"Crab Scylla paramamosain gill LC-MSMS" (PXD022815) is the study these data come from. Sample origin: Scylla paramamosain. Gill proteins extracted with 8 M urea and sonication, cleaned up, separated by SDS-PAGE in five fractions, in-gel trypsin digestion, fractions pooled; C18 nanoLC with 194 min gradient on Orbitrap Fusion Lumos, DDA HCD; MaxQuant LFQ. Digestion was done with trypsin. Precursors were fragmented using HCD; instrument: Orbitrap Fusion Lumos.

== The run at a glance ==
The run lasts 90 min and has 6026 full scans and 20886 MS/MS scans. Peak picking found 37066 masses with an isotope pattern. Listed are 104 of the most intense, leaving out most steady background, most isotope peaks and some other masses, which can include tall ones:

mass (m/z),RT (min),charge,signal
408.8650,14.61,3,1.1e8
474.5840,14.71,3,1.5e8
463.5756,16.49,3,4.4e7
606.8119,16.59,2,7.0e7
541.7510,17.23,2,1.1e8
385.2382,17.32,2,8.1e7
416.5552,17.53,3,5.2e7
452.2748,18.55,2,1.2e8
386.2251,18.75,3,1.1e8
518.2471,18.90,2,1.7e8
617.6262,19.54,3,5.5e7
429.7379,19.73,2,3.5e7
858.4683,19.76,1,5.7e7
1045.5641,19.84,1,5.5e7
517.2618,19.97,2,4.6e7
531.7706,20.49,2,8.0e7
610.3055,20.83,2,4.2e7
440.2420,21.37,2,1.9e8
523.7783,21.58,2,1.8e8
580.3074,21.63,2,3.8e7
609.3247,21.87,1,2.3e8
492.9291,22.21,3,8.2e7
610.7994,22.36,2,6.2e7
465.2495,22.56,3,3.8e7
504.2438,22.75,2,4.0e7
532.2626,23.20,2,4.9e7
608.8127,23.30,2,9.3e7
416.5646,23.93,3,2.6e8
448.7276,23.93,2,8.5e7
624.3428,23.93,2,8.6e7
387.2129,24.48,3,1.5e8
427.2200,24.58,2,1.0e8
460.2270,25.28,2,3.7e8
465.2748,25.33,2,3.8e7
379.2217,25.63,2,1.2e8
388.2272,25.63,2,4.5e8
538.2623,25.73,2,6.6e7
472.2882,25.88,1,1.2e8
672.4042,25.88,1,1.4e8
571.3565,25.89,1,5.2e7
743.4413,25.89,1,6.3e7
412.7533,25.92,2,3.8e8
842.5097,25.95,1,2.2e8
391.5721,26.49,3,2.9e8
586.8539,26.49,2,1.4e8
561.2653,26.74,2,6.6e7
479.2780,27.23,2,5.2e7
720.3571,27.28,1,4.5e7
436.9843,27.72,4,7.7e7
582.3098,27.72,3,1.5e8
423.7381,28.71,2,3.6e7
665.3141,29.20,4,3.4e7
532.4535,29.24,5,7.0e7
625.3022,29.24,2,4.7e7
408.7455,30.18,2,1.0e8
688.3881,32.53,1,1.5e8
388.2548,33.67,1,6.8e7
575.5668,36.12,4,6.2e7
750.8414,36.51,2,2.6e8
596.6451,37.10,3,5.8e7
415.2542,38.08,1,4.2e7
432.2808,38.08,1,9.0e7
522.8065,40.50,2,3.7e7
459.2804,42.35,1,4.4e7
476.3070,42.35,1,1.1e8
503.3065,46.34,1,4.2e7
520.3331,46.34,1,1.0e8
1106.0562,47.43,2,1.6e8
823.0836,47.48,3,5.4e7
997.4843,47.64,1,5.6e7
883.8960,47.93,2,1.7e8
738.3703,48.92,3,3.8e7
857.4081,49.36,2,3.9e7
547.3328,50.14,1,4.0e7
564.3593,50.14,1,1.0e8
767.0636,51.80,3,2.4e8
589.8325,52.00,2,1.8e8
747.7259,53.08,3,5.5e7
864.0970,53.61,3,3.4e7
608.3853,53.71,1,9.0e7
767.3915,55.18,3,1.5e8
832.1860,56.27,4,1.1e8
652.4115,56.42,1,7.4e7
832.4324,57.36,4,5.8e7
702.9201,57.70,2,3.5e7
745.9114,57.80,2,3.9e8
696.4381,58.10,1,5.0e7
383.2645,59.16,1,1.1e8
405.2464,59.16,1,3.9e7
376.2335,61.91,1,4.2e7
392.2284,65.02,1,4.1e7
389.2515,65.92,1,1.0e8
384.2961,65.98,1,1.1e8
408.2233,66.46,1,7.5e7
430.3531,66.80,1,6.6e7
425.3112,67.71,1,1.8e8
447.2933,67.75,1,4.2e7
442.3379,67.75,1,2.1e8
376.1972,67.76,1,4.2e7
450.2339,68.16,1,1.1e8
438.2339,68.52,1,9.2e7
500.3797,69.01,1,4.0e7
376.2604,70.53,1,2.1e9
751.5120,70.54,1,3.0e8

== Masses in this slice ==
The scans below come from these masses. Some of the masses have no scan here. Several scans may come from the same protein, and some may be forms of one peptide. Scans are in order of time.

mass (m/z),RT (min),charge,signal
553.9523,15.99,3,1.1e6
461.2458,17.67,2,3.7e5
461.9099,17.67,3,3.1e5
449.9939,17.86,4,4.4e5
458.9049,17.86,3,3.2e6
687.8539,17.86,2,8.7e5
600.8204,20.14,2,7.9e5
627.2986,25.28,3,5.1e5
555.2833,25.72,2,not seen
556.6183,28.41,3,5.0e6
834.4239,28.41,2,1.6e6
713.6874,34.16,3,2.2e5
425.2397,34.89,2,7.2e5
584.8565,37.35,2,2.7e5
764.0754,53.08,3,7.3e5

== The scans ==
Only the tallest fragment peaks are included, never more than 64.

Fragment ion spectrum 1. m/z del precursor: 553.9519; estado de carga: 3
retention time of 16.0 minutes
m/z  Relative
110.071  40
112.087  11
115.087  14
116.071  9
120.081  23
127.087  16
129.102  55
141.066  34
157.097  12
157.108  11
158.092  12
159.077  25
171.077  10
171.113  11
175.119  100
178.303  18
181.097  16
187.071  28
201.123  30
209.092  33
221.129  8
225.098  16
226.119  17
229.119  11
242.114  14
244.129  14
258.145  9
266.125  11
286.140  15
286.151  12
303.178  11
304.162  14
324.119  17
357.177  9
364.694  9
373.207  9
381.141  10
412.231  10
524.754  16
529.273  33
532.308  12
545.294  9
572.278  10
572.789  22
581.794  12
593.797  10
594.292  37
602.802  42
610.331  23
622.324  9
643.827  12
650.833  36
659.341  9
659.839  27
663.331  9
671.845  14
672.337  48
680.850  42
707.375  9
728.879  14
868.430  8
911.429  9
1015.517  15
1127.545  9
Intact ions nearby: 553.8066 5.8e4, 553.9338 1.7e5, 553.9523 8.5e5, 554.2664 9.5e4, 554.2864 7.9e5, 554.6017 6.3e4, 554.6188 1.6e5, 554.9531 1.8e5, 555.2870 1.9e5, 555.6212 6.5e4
Fragment assignments: y1 175.12, y2 304.16, y5 2+ 373.21, y10 2+ 602.80, y12 2+ 680.85, b2 187.07, b4 357.18, y1-H2O 157.11, y1-NH3 158.09, y2-H2O 286.15, y4-NH3 572.28, y5-NH3 2+ 364.69, y10-H2O 2+ 593.80, y10-NH3 2+ 594.29, y11-NH3 2+ 643.83, y12-H2O 2+ 671.85, y12-NH3 2+ 672.34, y13-NH3 2+ 728.88, a2 159.08, int(GVS-H2O) 226.12, int(GVS) 244.13, int(DLG) 286.14, immonium R-NH3 112.09
Peptide candidates: {"ADLGVSTAAERERER": "confident"}
Source protein: Transglutaminase-like domain-containing protein (O3P69_012822, A0AAW0TQQ7)

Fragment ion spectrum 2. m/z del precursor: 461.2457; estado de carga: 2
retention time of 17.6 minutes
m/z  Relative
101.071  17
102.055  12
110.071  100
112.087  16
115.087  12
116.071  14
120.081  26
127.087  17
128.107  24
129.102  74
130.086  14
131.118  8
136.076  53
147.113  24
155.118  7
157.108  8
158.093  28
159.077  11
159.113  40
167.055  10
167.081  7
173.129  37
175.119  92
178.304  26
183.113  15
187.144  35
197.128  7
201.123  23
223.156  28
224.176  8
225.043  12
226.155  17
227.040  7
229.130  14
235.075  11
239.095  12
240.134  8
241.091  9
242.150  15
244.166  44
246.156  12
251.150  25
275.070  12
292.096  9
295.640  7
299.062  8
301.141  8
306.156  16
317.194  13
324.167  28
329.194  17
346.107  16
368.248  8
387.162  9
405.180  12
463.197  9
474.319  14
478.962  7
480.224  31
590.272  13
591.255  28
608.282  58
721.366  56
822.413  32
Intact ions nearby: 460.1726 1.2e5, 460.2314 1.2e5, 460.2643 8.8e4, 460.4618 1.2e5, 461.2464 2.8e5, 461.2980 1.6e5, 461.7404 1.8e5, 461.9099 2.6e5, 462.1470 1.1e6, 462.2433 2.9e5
Fragment assignments: y1 175.12, y2 246.16, y3 317.19, y4 480.22, y5 608.28, y6 721.37, y7 822.41, b2 201.12, y1-H2O 157.11, y1-NH3 158.09, y2-NH3 229.13, y4-NH3 463.20, y5-NH3 591.26, b2-H2O 183.11, a2 173.13, int(LQM(diox)) 405.18, immonium Q 101.07, immonium R-NH3 112.09
Peptide candidates: {"VTLQM(diox)AAR": "probable"}
Source protein: Transglutaminase-like domain-containing protein (O3P69_012822, A0AAW0TQQ7)

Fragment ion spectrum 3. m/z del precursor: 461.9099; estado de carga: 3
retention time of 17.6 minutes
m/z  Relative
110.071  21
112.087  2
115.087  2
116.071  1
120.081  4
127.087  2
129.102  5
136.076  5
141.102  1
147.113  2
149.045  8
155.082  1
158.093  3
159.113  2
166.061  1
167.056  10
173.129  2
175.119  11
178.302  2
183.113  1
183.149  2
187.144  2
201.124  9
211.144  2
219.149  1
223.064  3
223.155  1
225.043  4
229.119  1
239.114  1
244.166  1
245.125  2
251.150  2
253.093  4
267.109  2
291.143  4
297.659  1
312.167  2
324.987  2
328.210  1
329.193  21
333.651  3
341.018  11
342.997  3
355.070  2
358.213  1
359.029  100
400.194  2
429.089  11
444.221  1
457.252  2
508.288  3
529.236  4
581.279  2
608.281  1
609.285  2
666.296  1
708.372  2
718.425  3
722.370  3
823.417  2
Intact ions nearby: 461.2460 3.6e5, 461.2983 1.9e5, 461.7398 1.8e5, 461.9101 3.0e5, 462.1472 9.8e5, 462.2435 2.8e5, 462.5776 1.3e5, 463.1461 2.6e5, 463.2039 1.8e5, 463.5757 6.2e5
Fragment assignments: y1 175.12, y4 508.29, y6 718.43, b2 267.11, b6 666.30, b6 2+ 333.65, y1-NH3 158.09, y2-NH3 245.13, a2 239.11, immonium H 110.07, immonium R-NH3 112.09, immonium F 120.08
Peptide candidates: {"HEARGDPIFVSR": "probable"}
Source protein: Transglutaminase-like domain-containing protein (O3P69_012822, A0AAW0TQQ7)

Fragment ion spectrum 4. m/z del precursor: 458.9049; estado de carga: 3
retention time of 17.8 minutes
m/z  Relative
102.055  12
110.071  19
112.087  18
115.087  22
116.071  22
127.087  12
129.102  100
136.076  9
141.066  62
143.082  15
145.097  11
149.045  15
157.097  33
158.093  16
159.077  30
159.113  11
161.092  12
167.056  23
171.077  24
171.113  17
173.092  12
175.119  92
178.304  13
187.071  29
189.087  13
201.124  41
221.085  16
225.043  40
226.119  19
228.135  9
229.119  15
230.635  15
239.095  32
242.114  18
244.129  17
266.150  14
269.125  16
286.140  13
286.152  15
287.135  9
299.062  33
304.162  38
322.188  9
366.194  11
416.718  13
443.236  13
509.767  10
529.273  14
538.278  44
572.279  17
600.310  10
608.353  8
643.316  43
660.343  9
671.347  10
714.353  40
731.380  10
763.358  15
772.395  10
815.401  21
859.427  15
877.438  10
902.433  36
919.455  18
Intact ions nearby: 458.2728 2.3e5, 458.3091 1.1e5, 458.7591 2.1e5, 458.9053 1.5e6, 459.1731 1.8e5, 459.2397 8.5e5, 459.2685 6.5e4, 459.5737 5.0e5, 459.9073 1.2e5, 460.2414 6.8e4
Against scan 1, the neutral mass is about 285.14 Da lighter. Recurring here: scan 1's b2, y1 and y2. Moved by the same mass, divided by the ion's charge: that scan's y5 2+ to 230.64 (y3 2+ here), y12 2+ to 538.28 (y10 2+ here).
Fragment assignments: y1 175.12, y2 304.16, y3 2+ 230.64, y5 660.34, y6 731.38, y6 2+ 366.19, y7 2+ 416.72, y8 919.46, y9 2+ 509.77, y10 2+ 538.28, b2 187.07, y1-NH3 158.09, y2-H2O 286.15, y2-NH3 287.14, y3-NH3 443.24, y4-NH3 572.28, y5-NH3 643.32, y6-NH3 714.35, y7-NH3 815.40, y8-NH3 902.43, y10-H2O 2+ 529.27, a2 159.08, int(GVS-H2O) 226.12, int(GVS) 244.13, int(DLG) 286.14, immonium E 102.06, immonium R-NH3 112.09
Peptide candidates: {"ADLGVSTAAERER": "confident"}
Source protein: Transglutaminase-like domain-containing protein (O3P69_012822, A0AAW0TQQ7)

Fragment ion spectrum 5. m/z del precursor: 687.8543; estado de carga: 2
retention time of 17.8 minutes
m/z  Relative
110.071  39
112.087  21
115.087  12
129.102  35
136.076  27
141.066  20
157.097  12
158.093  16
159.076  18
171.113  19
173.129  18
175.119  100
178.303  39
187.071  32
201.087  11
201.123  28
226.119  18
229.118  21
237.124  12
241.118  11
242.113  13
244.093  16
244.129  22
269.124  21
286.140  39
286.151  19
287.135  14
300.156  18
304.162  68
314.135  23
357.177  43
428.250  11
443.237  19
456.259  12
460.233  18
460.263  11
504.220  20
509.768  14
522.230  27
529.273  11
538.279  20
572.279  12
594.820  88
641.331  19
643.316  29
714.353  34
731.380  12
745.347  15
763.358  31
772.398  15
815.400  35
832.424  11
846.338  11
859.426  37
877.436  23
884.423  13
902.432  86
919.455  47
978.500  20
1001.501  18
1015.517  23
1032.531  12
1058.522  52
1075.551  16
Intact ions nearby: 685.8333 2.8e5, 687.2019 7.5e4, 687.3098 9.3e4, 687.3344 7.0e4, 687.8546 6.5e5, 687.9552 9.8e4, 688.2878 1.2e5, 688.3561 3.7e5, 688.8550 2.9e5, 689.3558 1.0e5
The same neutral mass as scan 4, at another charge and at about the same time. Recurring here: scan 4's b2, y1, y2, y6, y8, y9 2+ and y10 2+.
Fragment assignments: y1 175.12, y2 304.16, y3 460.26, y6 731.38, y7 832.42, y8 919.46, y8 2+ 460.23, y9 2+ 509.77, y10 1075.55, y10 2+ 538.28, y11 2+ 594.82, b2 187.07, b3 300.16, b4 357.18, y1-NH3 158.09, y2-H2O 286.15, y2-NH3 287.14, y3-NH3 443.24, y4-NH3 572.28, y5-NH3 643.32, y6-NH3 714.35, y7-NH3 815.40, y8-NH3 902.43, y9-NH3 1001.50, y10-NH3 1058.52, y10-H2O 2+ 529.27, a2 159.08, int(GV-CO) 129.10, int(GV) 157.10, int(LG) 171.11, int(AE) 201.09, int(DL-CO) 201.12, int(GVS-H2O) 226.12, int(DL) 229.12, int(GVS) 244.13, int(DLG) 286.14, immonium R-NH3 112.09
Peptide candidates: {"ADLGVSTAAERER": "confident"}
Source protein: Transglutaminase-like domain-containing protein (O3P69_012822, A0AAW0TQQ7)

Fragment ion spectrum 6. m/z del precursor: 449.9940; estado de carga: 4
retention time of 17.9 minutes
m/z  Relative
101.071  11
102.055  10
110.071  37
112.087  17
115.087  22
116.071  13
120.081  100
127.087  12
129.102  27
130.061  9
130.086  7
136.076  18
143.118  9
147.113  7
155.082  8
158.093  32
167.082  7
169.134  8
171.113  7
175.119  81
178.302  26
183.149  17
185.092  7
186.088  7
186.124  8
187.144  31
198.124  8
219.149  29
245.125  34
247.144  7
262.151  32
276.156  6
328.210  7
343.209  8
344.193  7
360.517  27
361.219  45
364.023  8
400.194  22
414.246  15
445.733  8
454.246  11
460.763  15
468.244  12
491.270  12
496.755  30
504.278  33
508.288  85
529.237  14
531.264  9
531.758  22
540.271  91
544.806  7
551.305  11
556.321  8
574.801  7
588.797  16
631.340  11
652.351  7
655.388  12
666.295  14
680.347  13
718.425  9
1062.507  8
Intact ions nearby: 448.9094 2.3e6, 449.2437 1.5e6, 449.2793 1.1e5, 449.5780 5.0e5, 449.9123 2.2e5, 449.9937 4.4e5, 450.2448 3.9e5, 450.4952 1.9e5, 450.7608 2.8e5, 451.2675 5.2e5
Compared with scan 3, the neutral mass is about 413.24 Da heavier. Shared peaks include that scan's y1, y4 and y6. Shifted by that mass, divided by the ion's charge: that scan's b2 to 680.35 (b6 here), b6 2+ to 540.27 (b10 2+ here).
Fragment assignments: y1 175.12, y2 262.15, y3 361.22, y4 508.29, y6 718.43, b4 414.25, b5 551.31, b5 2+ 276.16, b6 680.35, b8 2+ 454.25, b10 2+ 540.27, b10 3+ 360.52, b11 2+ 588.80, y1-NH3 158.09, y2-NH3 245.13, y3-H2O 343.21, y3-NH3 344.19, b10-NH3 1062.51, b10-H2O 2+ 531.26, b10-NH3 2+ 531.76, a6 652.35, int(GL-CO) 143.12, int(GL) 171.11, int(FV-CO) 219.15, int(FV) 247.14, int(ARGD) 400.19, immonium E 102.06, immonium H 110.07, immonium R-NH3 112.09, immonium F 120.08
Peptide candidates: {"SGLRHEARGDPIFVSR": "confident"}
Source protein: Transglutaminase-like domain-containing protein (O3P69_012822, A0AAW0TQQ7)

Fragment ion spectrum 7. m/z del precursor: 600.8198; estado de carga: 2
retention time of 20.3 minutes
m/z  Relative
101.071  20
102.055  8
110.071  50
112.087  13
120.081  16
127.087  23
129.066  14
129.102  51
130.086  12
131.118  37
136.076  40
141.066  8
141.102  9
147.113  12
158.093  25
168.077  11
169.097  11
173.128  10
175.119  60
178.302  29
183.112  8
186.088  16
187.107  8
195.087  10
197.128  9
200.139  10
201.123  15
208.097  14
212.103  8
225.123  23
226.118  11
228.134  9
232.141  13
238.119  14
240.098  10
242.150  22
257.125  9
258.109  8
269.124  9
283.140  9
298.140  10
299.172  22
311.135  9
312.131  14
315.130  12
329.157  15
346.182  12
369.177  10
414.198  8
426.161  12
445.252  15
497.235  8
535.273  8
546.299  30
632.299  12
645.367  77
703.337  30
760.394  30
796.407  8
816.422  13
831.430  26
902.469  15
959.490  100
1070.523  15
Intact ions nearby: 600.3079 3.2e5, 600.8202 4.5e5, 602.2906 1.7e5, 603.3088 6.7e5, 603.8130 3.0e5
Fragment assignments: y1 175.12, y2 232.14, y3 346.18, y4 445.25, y5 546.30, y6 645.37, y7 760.39, y8 831.43, y9 902.47, y10 959.49, b2 242.15, b3 299.17, y1-NH3 158.09, y3-NH3 329.16, y11-NH3 1070.52, y11-H2O 2+ 535.27, b2-NH3 225.12, int(GA) 129.07, int(VT-CO) 173.13, int(VT-H2O) 183.11, int(QG) 186.09, int(VT) 201.12, int(QGA) 257.13, int(AAD) 258.11, int(GAAD) 315.13, immonium Q 101.07, immonium R-NH3 112.09
Peptide candidates: {"IQGAADVTVNGR": "confident"}
Source protein: Carboxylic ester hydrolase (O3P69_002067, A0AAW0V6S4)

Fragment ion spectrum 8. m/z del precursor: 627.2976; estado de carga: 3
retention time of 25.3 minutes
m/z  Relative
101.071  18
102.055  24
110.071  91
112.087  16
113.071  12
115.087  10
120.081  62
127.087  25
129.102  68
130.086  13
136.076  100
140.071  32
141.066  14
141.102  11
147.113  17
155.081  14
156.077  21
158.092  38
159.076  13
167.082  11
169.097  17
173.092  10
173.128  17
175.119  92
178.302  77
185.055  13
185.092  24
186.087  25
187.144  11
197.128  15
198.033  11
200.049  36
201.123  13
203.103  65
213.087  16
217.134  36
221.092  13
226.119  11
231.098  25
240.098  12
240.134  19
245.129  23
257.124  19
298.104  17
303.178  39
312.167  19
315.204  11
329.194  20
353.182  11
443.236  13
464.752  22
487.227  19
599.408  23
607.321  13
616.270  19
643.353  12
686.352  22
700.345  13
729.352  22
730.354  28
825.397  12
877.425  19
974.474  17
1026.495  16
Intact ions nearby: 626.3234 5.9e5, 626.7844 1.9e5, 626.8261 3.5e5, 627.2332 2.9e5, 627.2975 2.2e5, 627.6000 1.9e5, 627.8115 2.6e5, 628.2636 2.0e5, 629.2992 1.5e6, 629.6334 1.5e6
Fragment assignments: y1 175.12, y3 329.19, y4 443.24, y6 643.35, y8 2+ 464.75, y12 2+ 686.35, y14 2+ 825.40, b2 231.10, y1-NH3 158.09, y3-NH3 312.17, y9-NH3 1026.50, b2-H2O 213.09, a2 203.10, immonium E 102.06, immonium R-NH3 112.09, immonium Y 136.08
Peptide candidates: {"TEYDNTIDRESINPGR": "probable"}
Source protein: Phosphotransferase (O3P69_000998, A0AAW0USS4)

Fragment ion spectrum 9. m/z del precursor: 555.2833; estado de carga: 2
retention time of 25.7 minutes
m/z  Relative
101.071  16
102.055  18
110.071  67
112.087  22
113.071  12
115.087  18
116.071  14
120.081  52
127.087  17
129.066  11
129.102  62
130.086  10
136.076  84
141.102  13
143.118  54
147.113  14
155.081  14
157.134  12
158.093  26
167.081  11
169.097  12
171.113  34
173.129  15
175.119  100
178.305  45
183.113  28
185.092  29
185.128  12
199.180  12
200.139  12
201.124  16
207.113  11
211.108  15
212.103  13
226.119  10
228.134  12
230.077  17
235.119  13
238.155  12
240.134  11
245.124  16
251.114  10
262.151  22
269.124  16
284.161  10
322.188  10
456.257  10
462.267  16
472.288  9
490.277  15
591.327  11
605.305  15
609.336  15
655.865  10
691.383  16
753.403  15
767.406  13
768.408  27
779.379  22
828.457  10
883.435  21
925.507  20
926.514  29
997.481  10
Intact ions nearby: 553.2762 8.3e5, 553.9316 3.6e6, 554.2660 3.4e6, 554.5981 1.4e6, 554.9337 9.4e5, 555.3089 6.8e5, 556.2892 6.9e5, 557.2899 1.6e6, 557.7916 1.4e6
Fragment assignments: y1 175.12, y2 262.15, y4 462.27, y5 609.34, y7 767.41, b2 228.13, y1-NH3 158.09, y2-NH3 245.12, y5-H2O 591.33, b2-NH3 211.11, a2 200.14, immonium R-NH3 112.09, immonium F 120.08
Peptide candidates: {"LNDGTFTVSR": "confident"}
Source protein: P-type domain-containing protein (O3P69_010470, A0AAW0TUN8)

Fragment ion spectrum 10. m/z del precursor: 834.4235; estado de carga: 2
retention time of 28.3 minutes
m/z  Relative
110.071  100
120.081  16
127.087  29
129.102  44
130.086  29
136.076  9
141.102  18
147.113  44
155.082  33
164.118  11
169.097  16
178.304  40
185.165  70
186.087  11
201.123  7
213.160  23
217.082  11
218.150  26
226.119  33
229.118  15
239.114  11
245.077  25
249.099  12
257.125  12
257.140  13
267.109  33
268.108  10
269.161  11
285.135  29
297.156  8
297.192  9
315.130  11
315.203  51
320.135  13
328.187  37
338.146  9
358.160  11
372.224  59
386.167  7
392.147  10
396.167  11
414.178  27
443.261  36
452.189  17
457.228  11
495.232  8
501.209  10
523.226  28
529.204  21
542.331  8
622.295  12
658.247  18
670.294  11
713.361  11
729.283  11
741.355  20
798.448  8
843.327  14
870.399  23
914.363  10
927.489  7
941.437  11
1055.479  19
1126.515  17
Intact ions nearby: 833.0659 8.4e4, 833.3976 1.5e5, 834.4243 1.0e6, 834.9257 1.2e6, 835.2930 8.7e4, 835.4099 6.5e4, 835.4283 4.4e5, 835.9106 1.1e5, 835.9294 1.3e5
Fragment assignments: y1 147.11, y2 218.15, y3 315.20, y4 372.22, y5 443.26, y6 542.33, y9 798.45, y10 927.49, b2 213.16, b3 328.19, b4 457.23, b6 741.36, b7 870.40, b8 941.44, b9 1055.48, b10 1126.52, y1-H2O 129.10, y1-NH3 130.09, y2-NH3 201.12, y3-H2O 297.19, a2 185.17, a6 713.36, int(GP-CO) 127.09, int(PA-CO) 141.10, int(GP) 155.08, int(PA) 169.10, int(AN) 186.09, int(DE-CO) 217.08, int(AGP) 226.12, int(ID) 229.12, int(HE-CO) 239.11, int(DE) 245.08, int(HE-H2O) 249.10, int(ANA) 257.13, int(FH-CO) 257.14, int(HE) 267.11, int(FH) 285.14, int(AGPA) 297.16, int(EAN) 315.13, int(HEA-H2O) 320.14, int(HEA) 338.15, int(IDE) 358.16, int(EANA) 386.17, int(DEF) 392.15, int(EFH-H2O) 396.17, int(EFH) 414.18, int(HEAN) 452.19, int(DEFH) 529.20, immonium H 110.07, immonium F 120.08
Peptide candidates: {"VIDEFHEANAVAGPAK": "confident"}
Source protein: Transglutaminase-like domain-containing protein (O3P69_012822, A0AAW0TQQ7)

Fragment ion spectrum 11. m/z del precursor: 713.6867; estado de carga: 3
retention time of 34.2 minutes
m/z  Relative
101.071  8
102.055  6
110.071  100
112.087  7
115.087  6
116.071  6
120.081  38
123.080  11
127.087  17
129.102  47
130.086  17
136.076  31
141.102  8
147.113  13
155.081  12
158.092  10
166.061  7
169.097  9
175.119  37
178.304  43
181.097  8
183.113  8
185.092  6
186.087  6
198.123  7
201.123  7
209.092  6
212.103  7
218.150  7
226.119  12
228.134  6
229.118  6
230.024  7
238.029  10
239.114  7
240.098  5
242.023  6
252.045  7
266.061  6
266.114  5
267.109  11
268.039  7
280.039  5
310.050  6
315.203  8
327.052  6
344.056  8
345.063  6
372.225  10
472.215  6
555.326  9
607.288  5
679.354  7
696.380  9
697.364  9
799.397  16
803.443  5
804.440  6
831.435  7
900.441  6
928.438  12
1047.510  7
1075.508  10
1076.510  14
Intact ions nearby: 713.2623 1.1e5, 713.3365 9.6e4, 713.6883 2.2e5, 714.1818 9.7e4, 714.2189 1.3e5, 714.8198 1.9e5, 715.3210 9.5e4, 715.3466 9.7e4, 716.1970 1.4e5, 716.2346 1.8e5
Relative to scan 10, this peptide measures about 471.21 Da heavier. Recurring here: that scan's y1, y2, y3 and y4. Moved by the same mass: scan 10's b3 to 799.40 (b7 here), b4 to 928.44 (b8 here).
Fragment assignments: y1 147.11, y2 218.15, y3 315.20, y4 372.23, b4 472.22, b7 799.40, b8 928.44, b9 1075.51, y1-H2O 129.10, y1-NH3 130.09, y2-NH3 201.12, a1 102.06, a8 900.44, a9 1047.51, int(AGP) 226.12, int(VAG) 228.13, immonium H 110.07, immonium R-NH3 112.09, immonium F 120.08, b9 iso1 1076.51
Peptide candidates: {"EDARVIDEFHEANAVAGPAK": "probable"}
Source protein: Transglutaminase-like domain-containing protein (O3P69_012822, A0AAW0TQQ7)

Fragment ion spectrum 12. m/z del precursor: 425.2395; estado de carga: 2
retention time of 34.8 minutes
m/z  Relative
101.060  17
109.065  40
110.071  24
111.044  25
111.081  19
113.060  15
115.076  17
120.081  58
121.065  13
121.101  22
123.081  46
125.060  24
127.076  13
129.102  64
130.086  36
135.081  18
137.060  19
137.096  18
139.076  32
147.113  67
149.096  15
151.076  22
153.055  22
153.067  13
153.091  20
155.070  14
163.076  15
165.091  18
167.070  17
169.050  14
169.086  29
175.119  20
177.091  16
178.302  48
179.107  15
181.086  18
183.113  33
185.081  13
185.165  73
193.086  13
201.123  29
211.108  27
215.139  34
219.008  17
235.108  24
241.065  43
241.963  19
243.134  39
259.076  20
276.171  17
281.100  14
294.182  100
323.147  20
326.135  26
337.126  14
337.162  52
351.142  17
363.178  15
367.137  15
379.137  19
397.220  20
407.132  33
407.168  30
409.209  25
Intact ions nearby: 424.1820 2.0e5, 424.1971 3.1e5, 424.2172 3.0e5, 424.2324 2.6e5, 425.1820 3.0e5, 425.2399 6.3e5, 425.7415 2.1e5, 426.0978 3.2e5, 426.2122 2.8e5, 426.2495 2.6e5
Fragment assignments: y1 147.11, y2 294.18, y3 409.21, y1-H2O 129.10, y1-NH3 130.09, y2-H2O 276.17, a2 185.17, immonium F 120.08
Peptide candidates: {"VLEVDFK": "probable"}
Source protein: Transglutaminase-like domain-containing protein (O3P69_012822, A0AAW0TQQ7)

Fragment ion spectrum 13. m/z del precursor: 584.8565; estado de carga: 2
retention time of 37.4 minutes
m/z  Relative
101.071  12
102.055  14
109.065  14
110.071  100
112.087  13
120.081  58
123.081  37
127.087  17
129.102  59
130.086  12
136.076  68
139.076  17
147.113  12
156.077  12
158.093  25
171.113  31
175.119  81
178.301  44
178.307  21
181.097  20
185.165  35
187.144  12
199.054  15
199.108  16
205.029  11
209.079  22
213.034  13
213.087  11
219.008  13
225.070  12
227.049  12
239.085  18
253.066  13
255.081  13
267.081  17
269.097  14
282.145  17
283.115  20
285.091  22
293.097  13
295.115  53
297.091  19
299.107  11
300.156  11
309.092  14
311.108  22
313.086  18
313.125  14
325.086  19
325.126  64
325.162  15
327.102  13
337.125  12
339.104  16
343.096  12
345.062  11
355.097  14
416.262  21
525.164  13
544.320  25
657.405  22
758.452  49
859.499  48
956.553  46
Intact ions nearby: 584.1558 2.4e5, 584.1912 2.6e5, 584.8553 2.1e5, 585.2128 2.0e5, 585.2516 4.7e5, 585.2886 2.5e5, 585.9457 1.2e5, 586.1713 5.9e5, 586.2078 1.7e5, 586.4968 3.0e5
Fragment assignments: y1 175.12, y4 416.26, y5 544.32, y6 657.41, y7 758.45, y8 859.50, y9 956.55, y1-NH3 158.09, a2 185.17, int(PTT-H2O) 282.15, int(PTT) 300.16, immonium Q 101.07, immonium R-NH3 112.09
Peptide candidates: {"VIPTTLQAVAR": "confident"}
Source protein: Transmembrane protein (O3P69_018536, A0AAW0T2P4)

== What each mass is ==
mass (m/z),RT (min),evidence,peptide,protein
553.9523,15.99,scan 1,ADLGVSTAAERERER,Transglutaminase-like domain-containing protein (A0AAW0TQQ7)
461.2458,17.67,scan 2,VTLQM(diox)AAR,Transglutaminase-like domain-containing protein (A0AAW0TQQ7)
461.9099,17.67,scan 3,HEARGDPIFVSR,Transglutaminase-like domain-containing protein (A0AAW0TQQ7)
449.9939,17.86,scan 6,SGLRHEARGDPIFVSR,Transglutaminase-like domain-containing protein (A0AAW0TQQ7)
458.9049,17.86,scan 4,ADLGVSTAAERER,Transglutaminase-like domain-containing protein (A0AAW0TQQ7)
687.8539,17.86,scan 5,ADLGVSTAAERER,Transglutaminase-like domain-containing protein (A0AAW0TQQ7)
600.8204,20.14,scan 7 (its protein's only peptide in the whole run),IQGAADVTVNGR,Carboxylic ester hydrolase (A0AAW0V6S4) (rests on one peptide)
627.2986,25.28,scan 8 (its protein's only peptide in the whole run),TEYDNTIDRESINPGR,Phosphotransferase (A0AAW0USS4) (rests on one peptide)
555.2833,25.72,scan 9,LNDGTFTVSR,P-type domain-containing protein (A0AAW0TUN8)
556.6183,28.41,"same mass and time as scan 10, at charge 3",VIDEFHEANAVAGPAK,Transglutaminase-like domain-containing protein (A0AAW0TQQ7)
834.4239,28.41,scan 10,VIDEFHEANAVAGPAK,Transglutaminase-like domain-containing protein (A0AAW0TQQ7)
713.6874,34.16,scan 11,EDARVIDEFHEANAVAGPAK,Transglutaminase-like domain-containing protein (A0AAW0TQQ7)
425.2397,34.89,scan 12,VLEVDFK,Transglutaminase-like domain-containing protein (A0AAW0TQQ7)
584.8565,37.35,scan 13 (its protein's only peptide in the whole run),VIPTTLQAVAR,Transmembrane protein (A0AAW0T2P4) (rests on one peptide)
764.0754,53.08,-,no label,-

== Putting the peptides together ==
- Scans 1, 2, 3, 4, 5, 6, 10, 11 and 12: 8 peptides of Transglutaminase-like domain-containing protein (O3P69_012822, A0AAW0TQQ7). These scans cover residues 136-177, 352-367 and 609-616 of its 846 residues.